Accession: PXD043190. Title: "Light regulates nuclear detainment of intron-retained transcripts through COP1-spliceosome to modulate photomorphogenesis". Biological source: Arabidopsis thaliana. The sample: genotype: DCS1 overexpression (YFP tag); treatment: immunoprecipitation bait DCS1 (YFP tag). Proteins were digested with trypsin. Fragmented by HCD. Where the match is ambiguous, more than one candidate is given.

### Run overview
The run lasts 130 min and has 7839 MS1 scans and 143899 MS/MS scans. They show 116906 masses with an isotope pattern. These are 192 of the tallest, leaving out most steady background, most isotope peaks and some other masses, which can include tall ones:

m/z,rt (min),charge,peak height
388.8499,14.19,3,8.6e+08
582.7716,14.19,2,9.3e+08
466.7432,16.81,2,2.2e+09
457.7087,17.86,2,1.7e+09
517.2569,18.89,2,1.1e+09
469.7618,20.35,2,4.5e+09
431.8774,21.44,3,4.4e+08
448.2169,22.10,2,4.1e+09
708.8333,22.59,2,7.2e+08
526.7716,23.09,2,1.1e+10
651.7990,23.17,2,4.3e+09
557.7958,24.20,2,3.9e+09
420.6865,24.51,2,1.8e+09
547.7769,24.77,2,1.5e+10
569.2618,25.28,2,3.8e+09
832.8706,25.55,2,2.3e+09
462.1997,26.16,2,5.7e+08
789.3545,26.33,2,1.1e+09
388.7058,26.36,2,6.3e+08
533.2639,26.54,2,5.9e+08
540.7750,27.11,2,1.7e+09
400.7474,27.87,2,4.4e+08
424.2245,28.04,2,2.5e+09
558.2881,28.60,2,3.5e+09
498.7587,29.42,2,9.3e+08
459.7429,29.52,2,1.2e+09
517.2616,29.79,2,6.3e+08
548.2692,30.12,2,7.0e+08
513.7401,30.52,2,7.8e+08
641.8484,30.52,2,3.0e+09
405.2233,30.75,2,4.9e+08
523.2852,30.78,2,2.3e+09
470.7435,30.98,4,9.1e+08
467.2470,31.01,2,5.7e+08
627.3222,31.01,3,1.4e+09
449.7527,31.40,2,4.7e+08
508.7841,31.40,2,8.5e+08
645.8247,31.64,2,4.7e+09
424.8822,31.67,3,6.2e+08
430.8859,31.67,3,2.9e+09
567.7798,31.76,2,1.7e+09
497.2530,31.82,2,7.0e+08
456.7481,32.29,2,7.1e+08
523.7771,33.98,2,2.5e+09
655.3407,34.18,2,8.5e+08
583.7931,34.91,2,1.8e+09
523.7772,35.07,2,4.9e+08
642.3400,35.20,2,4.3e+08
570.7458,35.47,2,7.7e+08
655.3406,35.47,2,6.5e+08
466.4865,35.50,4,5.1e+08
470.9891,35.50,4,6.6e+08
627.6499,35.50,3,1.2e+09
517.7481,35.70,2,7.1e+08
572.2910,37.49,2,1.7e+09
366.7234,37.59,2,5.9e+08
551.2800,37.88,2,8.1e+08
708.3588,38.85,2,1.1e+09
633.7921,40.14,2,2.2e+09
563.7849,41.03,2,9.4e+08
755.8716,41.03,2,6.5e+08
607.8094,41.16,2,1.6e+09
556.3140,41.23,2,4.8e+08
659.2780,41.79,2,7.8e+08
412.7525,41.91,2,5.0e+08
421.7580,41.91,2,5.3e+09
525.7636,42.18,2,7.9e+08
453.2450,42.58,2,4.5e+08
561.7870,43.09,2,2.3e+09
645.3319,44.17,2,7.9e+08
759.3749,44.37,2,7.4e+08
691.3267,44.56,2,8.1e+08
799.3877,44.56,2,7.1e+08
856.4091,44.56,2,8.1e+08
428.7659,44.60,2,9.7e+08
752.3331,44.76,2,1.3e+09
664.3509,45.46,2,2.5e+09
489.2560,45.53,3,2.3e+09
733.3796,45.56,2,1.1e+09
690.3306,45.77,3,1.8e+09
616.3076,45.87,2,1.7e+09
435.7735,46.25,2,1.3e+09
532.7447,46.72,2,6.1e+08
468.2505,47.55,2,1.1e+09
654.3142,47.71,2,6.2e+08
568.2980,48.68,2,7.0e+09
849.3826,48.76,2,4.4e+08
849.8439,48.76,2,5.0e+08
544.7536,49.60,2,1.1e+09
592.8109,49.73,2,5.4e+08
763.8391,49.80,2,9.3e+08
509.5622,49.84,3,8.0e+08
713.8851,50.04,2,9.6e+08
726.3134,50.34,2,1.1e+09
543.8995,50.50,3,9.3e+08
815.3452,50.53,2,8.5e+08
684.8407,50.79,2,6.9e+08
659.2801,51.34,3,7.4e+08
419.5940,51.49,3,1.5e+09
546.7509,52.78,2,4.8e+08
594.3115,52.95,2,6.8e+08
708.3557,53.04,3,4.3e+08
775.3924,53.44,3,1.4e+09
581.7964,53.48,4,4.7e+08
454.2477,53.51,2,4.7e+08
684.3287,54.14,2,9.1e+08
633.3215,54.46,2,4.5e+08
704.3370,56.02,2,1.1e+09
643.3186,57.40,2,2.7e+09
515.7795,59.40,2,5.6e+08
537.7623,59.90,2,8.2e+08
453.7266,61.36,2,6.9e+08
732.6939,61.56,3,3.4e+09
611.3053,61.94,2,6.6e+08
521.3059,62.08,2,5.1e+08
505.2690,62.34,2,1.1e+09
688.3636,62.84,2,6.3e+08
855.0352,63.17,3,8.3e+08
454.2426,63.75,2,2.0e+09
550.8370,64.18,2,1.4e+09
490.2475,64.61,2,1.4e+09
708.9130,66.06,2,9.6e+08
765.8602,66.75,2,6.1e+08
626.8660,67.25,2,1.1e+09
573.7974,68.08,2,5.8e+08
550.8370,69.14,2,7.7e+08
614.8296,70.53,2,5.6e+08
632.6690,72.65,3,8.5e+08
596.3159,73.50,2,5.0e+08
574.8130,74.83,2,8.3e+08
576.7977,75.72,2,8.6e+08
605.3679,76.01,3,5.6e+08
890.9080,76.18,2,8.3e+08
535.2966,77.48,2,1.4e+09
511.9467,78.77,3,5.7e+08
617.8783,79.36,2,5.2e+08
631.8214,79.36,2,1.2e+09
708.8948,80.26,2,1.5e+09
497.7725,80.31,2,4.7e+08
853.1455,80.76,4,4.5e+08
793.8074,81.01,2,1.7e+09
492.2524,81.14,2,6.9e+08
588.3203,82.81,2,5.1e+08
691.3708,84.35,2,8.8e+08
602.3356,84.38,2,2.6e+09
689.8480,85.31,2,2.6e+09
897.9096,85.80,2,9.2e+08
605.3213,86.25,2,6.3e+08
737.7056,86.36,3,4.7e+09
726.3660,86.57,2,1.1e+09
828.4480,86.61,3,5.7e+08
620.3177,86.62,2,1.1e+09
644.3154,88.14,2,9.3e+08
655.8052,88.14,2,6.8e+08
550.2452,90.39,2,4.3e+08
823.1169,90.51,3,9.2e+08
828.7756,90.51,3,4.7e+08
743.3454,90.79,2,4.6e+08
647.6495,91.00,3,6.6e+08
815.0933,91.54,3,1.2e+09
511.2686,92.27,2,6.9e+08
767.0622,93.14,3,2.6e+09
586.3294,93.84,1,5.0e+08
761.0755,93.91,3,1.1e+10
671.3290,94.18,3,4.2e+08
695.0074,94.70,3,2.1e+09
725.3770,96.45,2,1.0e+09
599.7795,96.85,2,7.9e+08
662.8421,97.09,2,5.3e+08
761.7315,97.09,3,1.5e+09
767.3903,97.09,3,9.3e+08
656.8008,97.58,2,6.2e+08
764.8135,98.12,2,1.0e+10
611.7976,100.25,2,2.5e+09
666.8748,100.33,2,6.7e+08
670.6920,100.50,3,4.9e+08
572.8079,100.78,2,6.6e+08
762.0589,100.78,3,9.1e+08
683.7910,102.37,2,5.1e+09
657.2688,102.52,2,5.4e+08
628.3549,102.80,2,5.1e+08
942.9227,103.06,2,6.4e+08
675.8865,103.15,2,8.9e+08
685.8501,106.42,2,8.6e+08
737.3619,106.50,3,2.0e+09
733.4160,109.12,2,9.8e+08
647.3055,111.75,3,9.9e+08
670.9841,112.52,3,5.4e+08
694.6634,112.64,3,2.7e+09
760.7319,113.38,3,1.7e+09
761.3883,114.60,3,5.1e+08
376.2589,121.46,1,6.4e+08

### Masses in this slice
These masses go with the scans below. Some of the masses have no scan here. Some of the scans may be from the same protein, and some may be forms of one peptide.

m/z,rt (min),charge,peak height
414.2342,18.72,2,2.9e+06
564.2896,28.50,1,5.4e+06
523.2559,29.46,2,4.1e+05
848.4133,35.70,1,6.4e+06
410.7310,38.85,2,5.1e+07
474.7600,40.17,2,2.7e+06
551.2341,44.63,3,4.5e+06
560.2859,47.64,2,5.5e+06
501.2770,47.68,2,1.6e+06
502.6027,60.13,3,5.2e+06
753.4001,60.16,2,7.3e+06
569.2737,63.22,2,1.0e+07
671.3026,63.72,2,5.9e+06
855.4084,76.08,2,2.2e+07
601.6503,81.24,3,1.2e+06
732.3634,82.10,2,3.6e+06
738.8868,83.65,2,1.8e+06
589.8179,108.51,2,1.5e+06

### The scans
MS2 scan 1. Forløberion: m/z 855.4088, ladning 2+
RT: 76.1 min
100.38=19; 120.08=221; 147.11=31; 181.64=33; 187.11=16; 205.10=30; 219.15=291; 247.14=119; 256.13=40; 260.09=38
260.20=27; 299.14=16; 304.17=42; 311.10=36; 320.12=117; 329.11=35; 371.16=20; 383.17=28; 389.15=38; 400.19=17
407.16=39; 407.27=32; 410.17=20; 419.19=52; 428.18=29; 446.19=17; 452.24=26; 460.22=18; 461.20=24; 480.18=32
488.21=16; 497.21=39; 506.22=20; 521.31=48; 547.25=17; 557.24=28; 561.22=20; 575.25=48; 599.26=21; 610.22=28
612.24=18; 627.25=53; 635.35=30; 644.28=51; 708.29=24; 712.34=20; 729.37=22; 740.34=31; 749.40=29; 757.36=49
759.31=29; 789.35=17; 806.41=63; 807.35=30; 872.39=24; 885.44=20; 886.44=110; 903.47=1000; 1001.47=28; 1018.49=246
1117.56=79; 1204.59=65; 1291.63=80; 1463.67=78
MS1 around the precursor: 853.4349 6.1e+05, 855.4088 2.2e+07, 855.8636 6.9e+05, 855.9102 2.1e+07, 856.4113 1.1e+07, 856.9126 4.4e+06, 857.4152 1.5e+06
Proposed sequence: VFGDSSVDPGNNNFIK (0.99)
From: GDSL esterase/lipase At5g45950 (At5g45950, Q9FJ41)
Fragment matches:
903.47 → y8
219.15 → a2
1018.49 → y9
120.08 → F immonium
247.14 → b2
320.12 → internal FGD
886.44 → y8-NH3
1291.63 → y12
1117.56 → y10
1463.67 → y14
1204.59 → y11
806.41 → y7
419.19 → b4
644.28 → internal PGNNNF
575.25 → b6-H2O
521.31 → y4
304.17 → b3
407.16 → internal FGDS
497.21 → internal PGNNN
260.09 → internal GDS
407.27 → y3
147.11 → y1
635.35 → y5
807.35 → b8
205.10 → internal FG
749.40 → y6
383.17 → internal PGNN
1001.47 → y9-NH3
260.20 → y2
452.24 → y8(2+)
506.22 → b5
187.11 → internal SV
488.21 → b5-H2O

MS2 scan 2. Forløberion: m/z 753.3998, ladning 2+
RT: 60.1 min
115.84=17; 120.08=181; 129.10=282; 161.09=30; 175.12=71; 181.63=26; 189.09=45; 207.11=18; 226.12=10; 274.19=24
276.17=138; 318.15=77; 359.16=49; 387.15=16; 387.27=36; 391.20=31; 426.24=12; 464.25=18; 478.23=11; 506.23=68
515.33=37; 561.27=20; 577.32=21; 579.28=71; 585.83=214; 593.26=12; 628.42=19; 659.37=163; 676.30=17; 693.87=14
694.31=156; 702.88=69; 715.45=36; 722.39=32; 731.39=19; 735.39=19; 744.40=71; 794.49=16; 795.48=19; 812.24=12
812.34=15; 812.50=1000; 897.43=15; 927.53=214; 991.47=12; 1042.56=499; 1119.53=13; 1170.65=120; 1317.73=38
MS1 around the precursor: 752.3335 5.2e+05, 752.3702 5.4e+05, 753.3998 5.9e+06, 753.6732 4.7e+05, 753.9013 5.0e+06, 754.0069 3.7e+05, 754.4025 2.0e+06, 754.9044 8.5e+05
Proposed sequence: TSFKDDPSLQIVR (0.99)
From: Uncharacterized protein At2g34460, chloroplastic (At2g34460, Q8H124)
Fragment matches:
812.50 → y7
1042.56 → y9
585.83 → y10(2+)
927.53 → y8
120.08 → F immonium
659.37 → y11(2+)
694.31 → b6
276.17 → internal FK
1170.65 → y10
318.15 → b3-H2O
579.28 → b5
744.40 → precursor-H2O(2+)
175.12 → y1
702.88 → y12(2+)
506.23 → internal FKDD
359.16 → internal KDD
189.09 → b2
1317.73 → y11
515.33 → y4
387.27 → y3
715.45 → y6
391.20 → internal FKD
161.09 → a2
274.19 → y2
577.32 → y10-NH3(2+)
561.27 → b5-H2O
795.48 → y7-NH3
628.42 → y5
464.25 → b4
676.30 → b6-H2O
794.49 → y7-H2O
693.87 → y12-H2O(2+)
1119.53 → b10
426.24 → internal PSLQ
991.47 → b9

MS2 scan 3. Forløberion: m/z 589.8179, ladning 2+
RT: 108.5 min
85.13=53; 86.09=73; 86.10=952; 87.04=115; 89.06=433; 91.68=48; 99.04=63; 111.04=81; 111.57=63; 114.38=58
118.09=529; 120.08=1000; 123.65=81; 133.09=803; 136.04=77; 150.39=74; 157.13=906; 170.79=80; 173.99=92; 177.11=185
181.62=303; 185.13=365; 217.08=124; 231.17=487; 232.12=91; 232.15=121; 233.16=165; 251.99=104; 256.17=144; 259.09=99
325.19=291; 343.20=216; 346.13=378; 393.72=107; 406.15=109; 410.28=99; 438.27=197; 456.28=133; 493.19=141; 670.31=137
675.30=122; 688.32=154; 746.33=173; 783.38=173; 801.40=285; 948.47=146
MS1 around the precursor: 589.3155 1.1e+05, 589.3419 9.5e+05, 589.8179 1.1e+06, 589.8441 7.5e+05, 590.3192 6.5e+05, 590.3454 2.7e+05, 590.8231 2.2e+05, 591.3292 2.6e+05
Proposed sequence: AIASISEEFLV (0.99)
From: GDSL esterase/lipase At5g45950 (At5g45950, Q9FJ41)
Fragment matches:
120.08 → F immonium
86.10 → L/I immonium
157.13 → a2
118.09 → y1
231.17 → y2
346.13 → internal SEE
185.13 → b2
325.19 → b4-H2O
801.40 → b8
343.20 → b4
438.27 → b5-H2O
783.38 → b8-H2O
948.47 → b9
256.17 → b3
493.19 → internal SEEF
456.28 → b5
217.08 → internal SE
259.09 → internal EE

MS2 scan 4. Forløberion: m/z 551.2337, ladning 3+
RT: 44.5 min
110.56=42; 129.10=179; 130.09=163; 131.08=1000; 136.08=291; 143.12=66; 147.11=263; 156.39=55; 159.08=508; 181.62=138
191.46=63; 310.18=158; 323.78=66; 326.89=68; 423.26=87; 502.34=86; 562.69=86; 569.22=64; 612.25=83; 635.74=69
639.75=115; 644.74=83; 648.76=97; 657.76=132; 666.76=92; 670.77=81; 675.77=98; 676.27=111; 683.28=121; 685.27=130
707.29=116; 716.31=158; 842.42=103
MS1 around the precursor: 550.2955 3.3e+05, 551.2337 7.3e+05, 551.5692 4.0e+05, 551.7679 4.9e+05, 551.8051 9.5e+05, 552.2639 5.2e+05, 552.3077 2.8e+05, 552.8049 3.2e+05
Proposed sequence: no confident match

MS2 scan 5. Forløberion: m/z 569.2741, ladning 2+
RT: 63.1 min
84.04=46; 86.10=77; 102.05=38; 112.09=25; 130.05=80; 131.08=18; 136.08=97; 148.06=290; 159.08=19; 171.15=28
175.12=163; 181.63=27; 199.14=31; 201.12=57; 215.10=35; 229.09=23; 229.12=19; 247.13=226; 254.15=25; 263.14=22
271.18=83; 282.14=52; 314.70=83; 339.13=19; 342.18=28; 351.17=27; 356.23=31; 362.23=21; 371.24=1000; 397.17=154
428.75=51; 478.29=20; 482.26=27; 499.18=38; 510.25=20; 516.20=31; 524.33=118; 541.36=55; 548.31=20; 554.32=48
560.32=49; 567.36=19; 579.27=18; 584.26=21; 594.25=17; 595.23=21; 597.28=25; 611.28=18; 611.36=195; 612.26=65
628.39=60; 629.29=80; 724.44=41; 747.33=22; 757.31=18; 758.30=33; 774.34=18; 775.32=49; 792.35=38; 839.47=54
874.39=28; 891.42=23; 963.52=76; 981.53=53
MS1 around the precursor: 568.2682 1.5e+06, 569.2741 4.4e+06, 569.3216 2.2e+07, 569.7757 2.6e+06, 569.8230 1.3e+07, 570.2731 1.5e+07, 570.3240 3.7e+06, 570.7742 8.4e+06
Proposed sequence: SAENNLYVVE (0.99)
From: Chaperonin 60 subunit beta 1, chloroplastic (CPN60B1, P21240) (or a close relative)
Fragment matches:
148.06 → y1
247.13 → y2
136.08 → Y immonium
629.29 → b6
130.05 → y1-H2O
86.10 → L/I immonium
612.26 → b6-NH3
775.32 → b7-NH3
84.04 → E-H2O immonium
499.18 → b5-NH3
102.05 → E immonium
792.35 → b7
516.20 → b5
874.39 → b8-NH3
342.18 → internal NNL
891.42 → b8
159.08 → b2
229.12 → y2-H2O
774.34 → b7-H2O
131.08 → a2

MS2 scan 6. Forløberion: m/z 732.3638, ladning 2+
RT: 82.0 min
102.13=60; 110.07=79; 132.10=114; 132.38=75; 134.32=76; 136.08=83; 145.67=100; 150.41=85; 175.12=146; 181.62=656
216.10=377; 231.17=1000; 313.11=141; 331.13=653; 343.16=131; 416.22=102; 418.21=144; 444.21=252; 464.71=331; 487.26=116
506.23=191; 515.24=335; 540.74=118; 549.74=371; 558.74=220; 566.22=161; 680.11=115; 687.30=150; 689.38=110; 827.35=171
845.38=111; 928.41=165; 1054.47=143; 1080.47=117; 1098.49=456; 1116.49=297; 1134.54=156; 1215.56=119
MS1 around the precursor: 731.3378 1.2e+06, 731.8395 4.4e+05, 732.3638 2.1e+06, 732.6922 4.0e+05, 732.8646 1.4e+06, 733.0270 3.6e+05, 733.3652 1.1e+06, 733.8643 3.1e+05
Proposed sequence: TNDLAGDGTTTSVVL (0.99)
From: Chaperonin 60 subunit beta 1, chloroplastic (CPN60B1, P21240) (or a close relative)
Fragment matches:
231.17 → y2
331.13 → b3
216.10 → b2
515.24 → b5
1116.49 → b12-H2O
444.21 → b4
827.35 → b9-H2O
928.41 → b10-H2O
687.30 → b7
313.11 → b3-H2O
343.16 → internal NDL
1215.56 → b13-H2O
487.26 → a5
132.10 → y1
416.22 → a4

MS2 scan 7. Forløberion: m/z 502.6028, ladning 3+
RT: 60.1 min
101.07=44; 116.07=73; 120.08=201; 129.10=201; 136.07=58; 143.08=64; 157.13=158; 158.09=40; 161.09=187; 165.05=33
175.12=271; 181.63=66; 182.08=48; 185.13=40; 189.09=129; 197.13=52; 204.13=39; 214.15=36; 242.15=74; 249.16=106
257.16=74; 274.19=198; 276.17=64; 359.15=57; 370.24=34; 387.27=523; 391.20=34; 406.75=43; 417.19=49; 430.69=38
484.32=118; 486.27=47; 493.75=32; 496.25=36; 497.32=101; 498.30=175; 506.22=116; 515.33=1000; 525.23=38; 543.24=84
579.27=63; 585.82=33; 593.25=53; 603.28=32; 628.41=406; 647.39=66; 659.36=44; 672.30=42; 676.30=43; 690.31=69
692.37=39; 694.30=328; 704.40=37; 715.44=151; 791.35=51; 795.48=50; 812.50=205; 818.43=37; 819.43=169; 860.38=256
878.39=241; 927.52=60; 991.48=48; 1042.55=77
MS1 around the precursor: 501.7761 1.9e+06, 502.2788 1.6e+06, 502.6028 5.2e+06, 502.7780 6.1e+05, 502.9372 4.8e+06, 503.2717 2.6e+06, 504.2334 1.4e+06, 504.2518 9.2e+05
The same neutral mass as scan 2, in a different charge state and at about the same time. The peaks in common include that scan's y4, y5, y6, y7, y8, y9, y10(2+) and y11(2+).
Proposed sequence: TSFKDDPSLQIVR (0.99)
From: Uncharacterized protein At2g34460, chloroplastic (At2g34460, Q8H124)
Fragment matches:
515.33 → y4
387.27 → y3
628.41 → y5
694.30 → b6
175.12 → y1
860.38 → b8-H2O
878.39 → b8
812.50 → y7
120.08 → F immonium
274.19 → y2
161.09 → a2
498.30 → y4-NH3
715.44 → y6
189.09 → b2
506.22 → internal FKDD
497.32 → y4-H2O
1042.55 → y9
257.16 → y2-NH3
242.15 → internal LQ
276.17 → internal FK
579.27 → b5
927.52 → y8
359.15 → internal KDD
791.35 → b7
795.48 → y7-NH3
991.48 → b9
101.07 → Q immonium
659.36 → y11(2+)
406.75 → y7(2+)
676.30 → b6-H2O
158.09 → y1-NH3
430.69 → b8-H2O(2+)
214.15 → internal LQ-CO
496.25 → b9(2+)
370.24 → y3-NH3
391.20 → internal FKD
585.82 → y10(2+)

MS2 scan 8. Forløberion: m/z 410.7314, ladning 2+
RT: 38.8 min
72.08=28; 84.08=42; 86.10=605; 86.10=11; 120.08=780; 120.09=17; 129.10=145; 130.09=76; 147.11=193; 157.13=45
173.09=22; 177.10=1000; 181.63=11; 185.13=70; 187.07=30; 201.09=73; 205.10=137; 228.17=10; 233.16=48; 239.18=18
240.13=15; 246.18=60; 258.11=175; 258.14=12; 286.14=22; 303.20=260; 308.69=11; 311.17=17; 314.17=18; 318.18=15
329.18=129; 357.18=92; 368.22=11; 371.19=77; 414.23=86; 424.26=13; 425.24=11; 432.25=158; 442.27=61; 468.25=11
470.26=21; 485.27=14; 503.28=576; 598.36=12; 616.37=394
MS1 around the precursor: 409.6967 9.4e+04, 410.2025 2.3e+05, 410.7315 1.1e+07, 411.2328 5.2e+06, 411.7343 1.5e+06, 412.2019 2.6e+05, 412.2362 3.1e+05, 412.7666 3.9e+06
Proposed sequence: GFIAEGVK (0.99)
From: Chaperonin 60 subunit beta 1, chloroplastic (CPN60B1, P21240) (or a close relative)
Fragment matches:
177.10 → a2
120.08 → F immonium
86.10 → L/I immonium
503.28 → y5
616.37 → y6
303.20 → y3
147.11 → y1
258.11 → internal AEG
432.25 → y4
129.10 → y1-H2O
205.10 → b2
357.18 → internal AEGV
414.23 → y4-H2O
371.19 → internal IAEG
130.09 → y1-NH3
201.09 → internal AE
185.13 → internal IA
246.18 → y2
157.13 → internal IA-CO
84.08 → K-NH3 immonium
187.07 → internal EG
72.08 → V immonium
173.09 → internal AE-CO
286.14 → internal EGV
314.17 → internal IAE
318.18 → b3
485.27 → y5-H2O
598.36 → y6-H2O
308.69 → y6(2+)
228.17 → y2-H2O

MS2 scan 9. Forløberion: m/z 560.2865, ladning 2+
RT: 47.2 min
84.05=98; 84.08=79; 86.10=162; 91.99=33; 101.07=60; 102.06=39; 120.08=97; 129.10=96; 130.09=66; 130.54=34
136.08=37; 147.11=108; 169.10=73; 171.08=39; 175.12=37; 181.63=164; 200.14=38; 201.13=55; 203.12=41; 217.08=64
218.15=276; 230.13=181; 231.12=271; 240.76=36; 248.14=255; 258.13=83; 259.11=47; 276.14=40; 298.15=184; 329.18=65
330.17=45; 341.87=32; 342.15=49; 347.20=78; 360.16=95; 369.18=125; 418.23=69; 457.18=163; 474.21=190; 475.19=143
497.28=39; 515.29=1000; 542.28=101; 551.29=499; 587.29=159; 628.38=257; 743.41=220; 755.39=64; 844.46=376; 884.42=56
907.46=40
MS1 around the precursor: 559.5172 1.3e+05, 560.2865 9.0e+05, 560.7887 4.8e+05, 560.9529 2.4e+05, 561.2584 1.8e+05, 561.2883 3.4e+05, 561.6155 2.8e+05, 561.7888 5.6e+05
Proposed sequence: QFTDIPAEAK (0.99)
From: ABC transporter C family member 14 (ABCC14, Q9LZJ5)
Fragment matches:
515.29 → y5
551.29 → precursor-H2O(2+)
844.46 → y8
218.15 → y2
628.38 → y6
248.14 → a2
743.41 → y7
474.21 → b4-H2O
298.15 → internal PAE
86.10 → L/I immonium
587.29 → b5-H2O
475.19 → b4-NH3
369.18 → internal PAEA
147.11 → y1
84.05 → E-H2O immonium
120.08 → F immonium
129.10 → y1-H2O
360.16 → b3-NH3
258.13 → b2-H2O
84.08 → K-NH3 immonium
347.20 → y3
169.10 → internal PA
418.23 → y4
130.09 → y1-NH3
329.18 → y3-H2O
217.08 → internal TD
755.39 → b7-H2O
101.07 → a1
884.42 → b8-H2O
201.13 → y2-NH3
259.11 → b2-NH3
330.17 → y3-NH3
276.14 → b2
497.28 → y5-H2O
102.06 → E immonium
200.14 → y2-H2O

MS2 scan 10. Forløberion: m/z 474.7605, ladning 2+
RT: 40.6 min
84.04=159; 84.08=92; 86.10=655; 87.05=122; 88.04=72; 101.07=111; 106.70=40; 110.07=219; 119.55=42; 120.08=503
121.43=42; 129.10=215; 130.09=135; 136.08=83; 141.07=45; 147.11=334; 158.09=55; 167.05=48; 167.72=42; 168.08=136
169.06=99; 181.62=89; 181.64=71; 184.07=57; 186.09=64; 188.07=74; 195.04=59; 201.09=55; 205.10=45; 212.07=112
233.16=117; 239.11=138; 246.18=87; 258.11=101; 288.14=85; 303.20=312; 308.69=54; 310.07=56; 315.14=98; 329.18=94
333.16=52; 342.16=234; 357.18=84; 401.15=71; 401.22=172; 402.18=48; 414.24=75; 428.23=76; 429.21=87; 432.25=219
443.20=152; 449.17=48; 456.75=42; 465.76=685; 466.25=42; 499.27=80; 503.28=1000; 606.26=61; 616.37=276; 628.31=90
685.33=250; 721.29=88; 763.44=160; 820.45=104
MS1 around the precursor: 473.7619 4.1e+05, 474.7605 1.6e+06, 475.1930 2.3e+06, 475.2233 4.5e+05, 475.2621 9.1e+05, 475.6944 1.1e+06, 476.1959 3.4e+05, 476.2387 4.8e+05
Compared with scan 8, this peptide measures about 128.06 Da heavier. Recurring here: that scan's y1, y2, y3, y4, y5, y6 and y6(2+). Moved by the same mass: scan 8's b2 to 333.16 (b3 here).
Proposed sequence: QGFIAEGVK (0.99)
From: Chaperonin 60 subunit beta 1, chloroplastic (CPN60B1, P21240) (or a close relative)
Fragment matches:
503.28 → y5
465.76 → precursor-H2O(2+)
86.10 → L/I immonium
120.08 → F immonium
147.11 → y1
303.20 → y3
616.37 → y6
685.33 → b7-H2O
432.25 → y4
129.10 → y1-H2O
763.44 → y7
84.04 → E-H2O immonium
168.08 → b2-H2O
130.09 → y1-NH3
101.07 → a1
820.45 → y8
258.11 → internal AEG
169.06 → b2-NH3
315.14 → b3-H2O
84.08 → K-NH3 immonium
628.31 → b6-H2O
429.21 → b4-NH3
246.18 → y2
357.18 → internal AEGV
499.27 → b5-H2O
428.23 → b4-H2O
414.24 → y4-H2O
186.09 → b2
158.09 → a2
201.09 → internal AE
308.69 → y6(2+)
333.16 → b3
205.10 → internal GF
466.25 → precursor-NH3(2+)

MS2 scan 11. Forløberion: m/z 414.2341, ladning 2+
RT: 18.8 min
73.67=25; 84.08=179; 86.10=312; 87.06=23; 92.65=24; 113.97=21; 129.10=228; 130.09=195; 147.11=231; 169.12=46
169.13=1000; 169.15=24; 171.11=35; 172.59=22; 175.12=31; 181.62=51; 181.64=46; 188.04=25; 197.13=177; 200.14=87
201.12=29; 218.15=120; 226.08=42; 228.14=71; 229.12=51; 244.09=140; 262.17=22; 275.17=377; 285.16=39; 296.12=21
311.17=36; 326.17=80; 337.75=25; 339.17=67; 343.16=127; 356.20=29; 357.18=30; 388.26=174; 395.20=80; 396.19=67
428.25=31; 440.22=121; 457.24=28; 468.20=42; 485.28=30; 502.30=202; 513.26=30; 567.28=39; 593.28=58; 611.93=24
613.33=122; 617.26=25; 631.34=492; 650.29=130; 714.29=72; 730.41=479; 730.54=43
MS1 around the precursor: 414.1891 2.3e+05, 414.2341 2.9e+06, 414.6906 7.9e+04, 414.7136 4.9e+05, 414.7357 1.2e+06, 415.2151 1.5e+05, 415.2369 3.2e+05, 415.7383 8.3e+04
Proposed sequence: PVENIGAK (0.99)
From: Chaperonin 60 subunit beta 1, chloroplastic (CPN60B1, P21240) (or a close relative)
Fragment matches:
169.13 → a2
631.34 → y6
730.41 → y7
275.17 → y3
86.10 → L/I immonium
147.11 → y1
129.10 → y1-H2O
502.30 → y5
130.09 → y1-NH3
84.08 → K-NH3 immonium
197.13 → b2
388.26 → y4
244.09 → internal EN
343.16 → internal VEN
613.33 → y6-H2O
440.22 → b4
218.15 → y2
200.14 → y2-H2O
326.17 → b3
228.14 → internal NI
339.17 → internal ENI-H2O
229.12 → internal VE
226.08 → internal EN-H2O
285.16 → internal NIG
171.11 → internal IG
357.18 → internal ENI
201.12 → y2-NH3
356.20 → internal NIGA
87.06 → N immonium

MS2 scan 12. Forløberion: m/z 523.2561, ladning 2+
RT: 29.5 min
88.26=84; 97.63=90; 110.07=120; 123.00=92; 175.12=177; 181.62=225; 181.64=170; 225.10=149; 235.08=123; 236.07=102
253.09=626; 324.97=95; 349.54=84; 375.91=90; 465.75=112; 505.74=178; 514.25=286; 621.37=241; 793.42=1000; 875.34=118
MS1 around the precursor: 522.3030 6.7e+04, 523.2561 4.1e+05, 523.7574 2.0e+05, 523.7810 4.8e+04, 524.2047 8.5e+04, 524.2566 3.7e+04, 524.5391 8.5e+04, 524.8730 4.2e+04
Proposed sequence: DHGDVAYLR (0.99)
From: Protein PHOX1 (PHOX1, F4IRM4)
Fragment matches:
793.42 → y7
253.09 → b2
514.25 → precursor-H2O(2+)
621.37 → y5
175.12 → y1
225.10 → a2
235.08 → b2-H2O
110.07 → H immonium
465.75 → y8(2+)

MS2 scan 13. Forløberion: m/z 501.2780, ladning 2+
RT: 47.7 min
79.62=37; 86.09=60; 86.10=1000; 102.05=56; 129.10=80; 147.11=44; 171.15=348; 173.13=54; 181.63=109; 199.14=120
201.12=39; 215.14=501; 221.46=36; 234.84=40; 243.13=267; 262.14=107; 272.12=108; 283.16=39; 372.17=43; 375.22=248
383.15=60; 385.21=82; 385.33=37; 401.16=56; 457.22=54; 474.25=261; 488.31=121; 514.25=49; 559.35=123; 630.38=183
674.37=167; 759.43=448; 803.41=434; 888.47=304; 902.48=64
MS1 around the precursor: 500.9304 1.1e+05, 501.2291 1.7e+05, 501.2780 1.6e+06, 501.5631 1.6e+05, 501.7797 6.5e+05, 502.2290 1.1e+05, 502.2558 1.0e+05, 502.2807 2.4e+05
Proposed sequence: IEEAAILDK (0.95)
From: MICOS complex subunit MIC60, mitochondrial (MIC60, Q9ASV5) (or a close relative)
Fragment matches:
86.10 → L/I immonium
215.14 → a2
759.43 → y7
888.47 → y8
243.13 → b2
375.22 → y3
630.38 → y6
559.35 → y5
488.31 → y4
272.12 → internal EAA
262.14 → y2
385.21 → internal EAAI
129.10 → y1-H2O
102.05 → E immonium
401.16 → internal EEAA
514.25 → b5
147.11 → y1
372.17 → b3

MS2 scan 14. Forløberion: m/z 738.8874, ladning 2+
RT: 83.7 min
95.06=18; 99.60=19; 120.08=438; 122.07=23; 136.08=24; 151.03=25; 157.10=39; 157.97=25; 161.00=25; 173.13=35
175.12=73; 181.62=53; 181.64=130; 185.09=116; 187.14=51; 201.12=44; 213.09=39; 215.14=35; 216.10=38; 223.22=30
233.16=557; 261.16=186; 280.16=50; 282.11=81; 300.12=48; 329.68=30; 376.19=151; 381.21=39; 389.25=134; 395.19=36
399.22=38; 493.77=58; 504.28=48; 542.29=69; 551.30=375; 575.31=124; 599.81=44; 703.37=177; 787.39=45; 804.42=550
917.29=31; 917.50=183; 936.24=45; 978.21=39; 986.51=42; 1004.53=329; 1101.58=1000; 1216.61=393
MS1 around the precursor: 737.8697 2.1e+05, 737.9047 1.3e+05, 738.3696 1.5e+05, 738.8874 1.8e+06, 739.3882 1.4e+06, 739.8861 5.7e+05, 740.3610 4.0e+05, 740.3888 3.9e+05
Proposed sequence: FLDPSLTQADLTR (0.99)
From: GDSL esterase/lipase At5g45950 (At5g45950, Q9FJ41)
Fragment matches:
1101.58 → y10
233.16 → a2
804.42 → y7
120.08 → F immonium
1216.61 → y11
551.30 → y10(2+)
1004.53 → y9
261.16 → b2
917.50 → y8
703.37 → y6
376.19 → b3
389.25 → y3
575.31 → y5
185.09 → internal PS
282.11 → internal DPS-H2O
175.12 → y1
542.29 → y10-H2O(2+)
493.77 → y9-H2O(2+)
187.14 → internal LT-CO
504.28 → y4
300.12 → internal DPS
787.39 → y7-NH3
201.12 → internal SL
599.81 → y11-H2O(2+)
986.51 → y9-H2O
157.10 → internal PS-CO
213.09 → internal DP
399.22 → internal PSLT
173.13 → internal SL-CO
215.14 → internal LT

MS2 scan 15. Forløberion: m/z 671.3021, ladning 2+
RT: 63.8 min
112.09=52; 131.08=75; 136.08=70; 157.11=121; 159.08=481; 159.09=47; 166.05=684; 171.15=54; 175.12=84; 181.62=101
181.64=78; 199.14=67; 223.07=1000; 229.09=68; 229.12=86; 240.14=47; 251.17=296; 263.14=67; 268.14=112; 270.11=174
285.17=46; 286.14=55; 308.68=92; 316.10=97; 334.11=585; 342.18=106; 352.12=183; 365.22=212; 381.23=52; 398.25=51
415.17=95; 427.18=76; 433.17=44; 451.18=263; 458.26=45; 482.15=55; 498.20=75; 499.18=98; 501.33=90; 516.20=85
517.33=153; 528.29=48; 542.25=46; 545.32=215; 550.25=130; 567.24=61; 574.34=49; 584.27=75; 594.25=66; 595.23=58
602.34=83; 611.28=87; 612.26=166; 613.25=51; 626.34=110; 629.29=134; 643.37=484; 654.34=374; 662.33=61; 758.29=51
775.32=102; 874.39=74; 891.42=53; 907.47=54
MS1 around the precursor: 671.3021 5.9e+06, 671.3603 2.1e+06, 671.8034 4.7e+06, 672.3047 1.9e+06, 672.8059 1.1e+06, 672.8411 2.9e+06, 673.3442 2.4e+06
Against scan 5, this peptide measures about 204.06 Da heavier. Shared peaks include scan 5's b2, b5, b6 and b8. Shifted by that mass: that scan's y1 to 352.12 (y3 here), y2 to 451.18 (y4 here).
Proposed sequence: SAENNLYVVEGM(+15.99) (0.99)
From: Chaperonin 60 subunit beta 1, chloroplastic (CPN60B1, P21240) (or a close relative)
Fragment matches:
223.07 → y2
166.05 → y1
334.11 → y3-H2O
159.08 → b2
451.18 → y4
352.12 → y3
270.11 → b3-H2O
612.26 → b6-NH3
629.29 → b6
550.25 → y5
342.18 → internal NNL
775.32 → b7-NH3
499.18 → b5-NH3
611.28 → b6-H2O
229.12 → internal VE
516.20 → b5
131.08 → a2
874.39 → b8-NH3
136.08 → Y immonium
229.09 → internal NN
263.14 → internal YV
199.14 → internal VV
286.14 → internal VEG
171.15 → internal VV-CO
891.42 → b8
433.17 → y4-H2O

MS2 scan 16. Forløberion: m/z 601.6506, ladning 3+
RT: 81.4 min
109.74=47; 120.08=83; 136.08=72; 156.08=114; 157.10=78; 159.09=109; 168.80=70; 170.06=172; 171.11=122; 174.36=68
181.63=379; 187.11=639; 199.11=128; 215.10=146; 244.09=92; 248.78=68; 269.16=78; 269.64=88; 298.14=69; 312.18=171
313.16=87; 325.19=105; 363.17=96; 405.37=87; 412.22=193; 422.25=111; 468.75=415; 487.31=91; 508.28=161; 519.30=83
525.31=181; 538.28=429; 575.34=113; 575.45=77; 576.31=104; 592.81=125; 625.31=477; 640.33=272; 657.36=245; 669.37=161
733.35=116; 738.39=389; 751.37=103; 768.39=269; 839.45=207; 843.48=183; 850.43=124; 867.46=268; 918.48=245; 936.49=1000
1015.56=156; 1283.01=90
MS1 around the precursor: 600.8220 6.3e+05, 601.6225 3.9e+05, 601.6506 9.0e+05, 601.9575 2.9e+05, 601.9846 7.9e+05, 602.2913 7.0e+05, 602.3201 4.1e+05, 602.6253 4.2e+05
Proposed sequence: SPLNLDQVPTLSPEHR (0.98)
From: ABC transporter C family member 14 (ABCC14, Q9LZJ5)
Fragment matches:
936.49 → y8
625.31 → y5
538.28 → y4
468.75 → y8(2+)
738.39 → y6
640.33 → b6
768.39 → b7
867.46 → b8
918.48 → y8-H2O
839.45 → y7
412.22 → b4
525.31 → b5
312.18 → y2
508.28 → b5-NH3
199.11 → internal PT
850.43 → b8-NH3
171.11 → internal PT-CO
325.19 → internal PLN
751.37 → b7-NH3
244.09 → internal DQ
269.64 → y4(2+)
313.16 → y5(2+)
157.10 → a2

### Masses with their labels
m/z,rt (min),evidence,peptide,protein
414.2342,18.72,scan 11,PVENIGAK,CPN60B1 (or a close relative)
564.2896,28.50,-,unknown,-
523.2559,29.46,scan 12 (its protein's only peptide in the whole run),DHGDVAYLR,PHOX1 (rests on one peptide)
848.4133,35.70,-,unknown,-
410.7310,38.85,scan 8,GFIAEGVK,CPN60B1 (or a close relative)
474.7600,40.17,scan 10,QGFIAEGVK,CPN60B1 (or a close relative)
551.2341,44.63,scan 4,unknown,-
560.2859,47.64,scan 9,QFTDIPAEAK,ABCC14
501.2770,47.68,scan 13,IEEAAILDK,MIC60 (or a close relative)
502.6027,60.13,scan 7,TSFKDDPSLQIVR,At2g34460
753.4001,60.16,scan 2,TSFKDDPSLQIVR,At2g34460
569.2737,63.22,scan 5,SAENNLYVVE,CPN60B1 (or a close relative)
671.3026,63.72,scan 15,SAENNLYVVEGM(+15.99),CPN60B1 (or a close relative)
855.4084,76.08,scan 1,VFGDSSVDPGNNNFIK,At5g45950
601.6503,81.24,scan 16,SPLNLDQVPTLSPEHR,ABCC14
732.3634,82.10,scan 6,TNDLAGDGTTTSVVL,CPN60B1 (or a close relative)
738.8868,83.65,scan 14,FLDPSLTQADLTR,At5g45950
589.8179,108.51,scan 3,AIASISEEFLV,At5g45950

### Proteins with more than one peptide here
- Scans 1, 3 and 14: 3 peptides of GDSL esterase/lipase At5g45950 (At5g45950, Q9FJ41). These scans cover residues 43-58, 103-115 and 347-357 of its 357 residues.
- Scans 5, 6, 8, 10, 11 and 15: 6 peptides of Chaperonin 60 subunit beta 1, chloroplastic (CPN60B1, P21240). These scans cover residues 120-127, 136-150, 152-160 and 236-247 of its 600 residues. Each could also come from a close relative.
- Scans 9 and 16: 2 peptides of ABC transporter C family member 14 (ABCC14, Q9LZJ5). These scans cover residues 274-289 and 1270-1279 of its 1539 residues.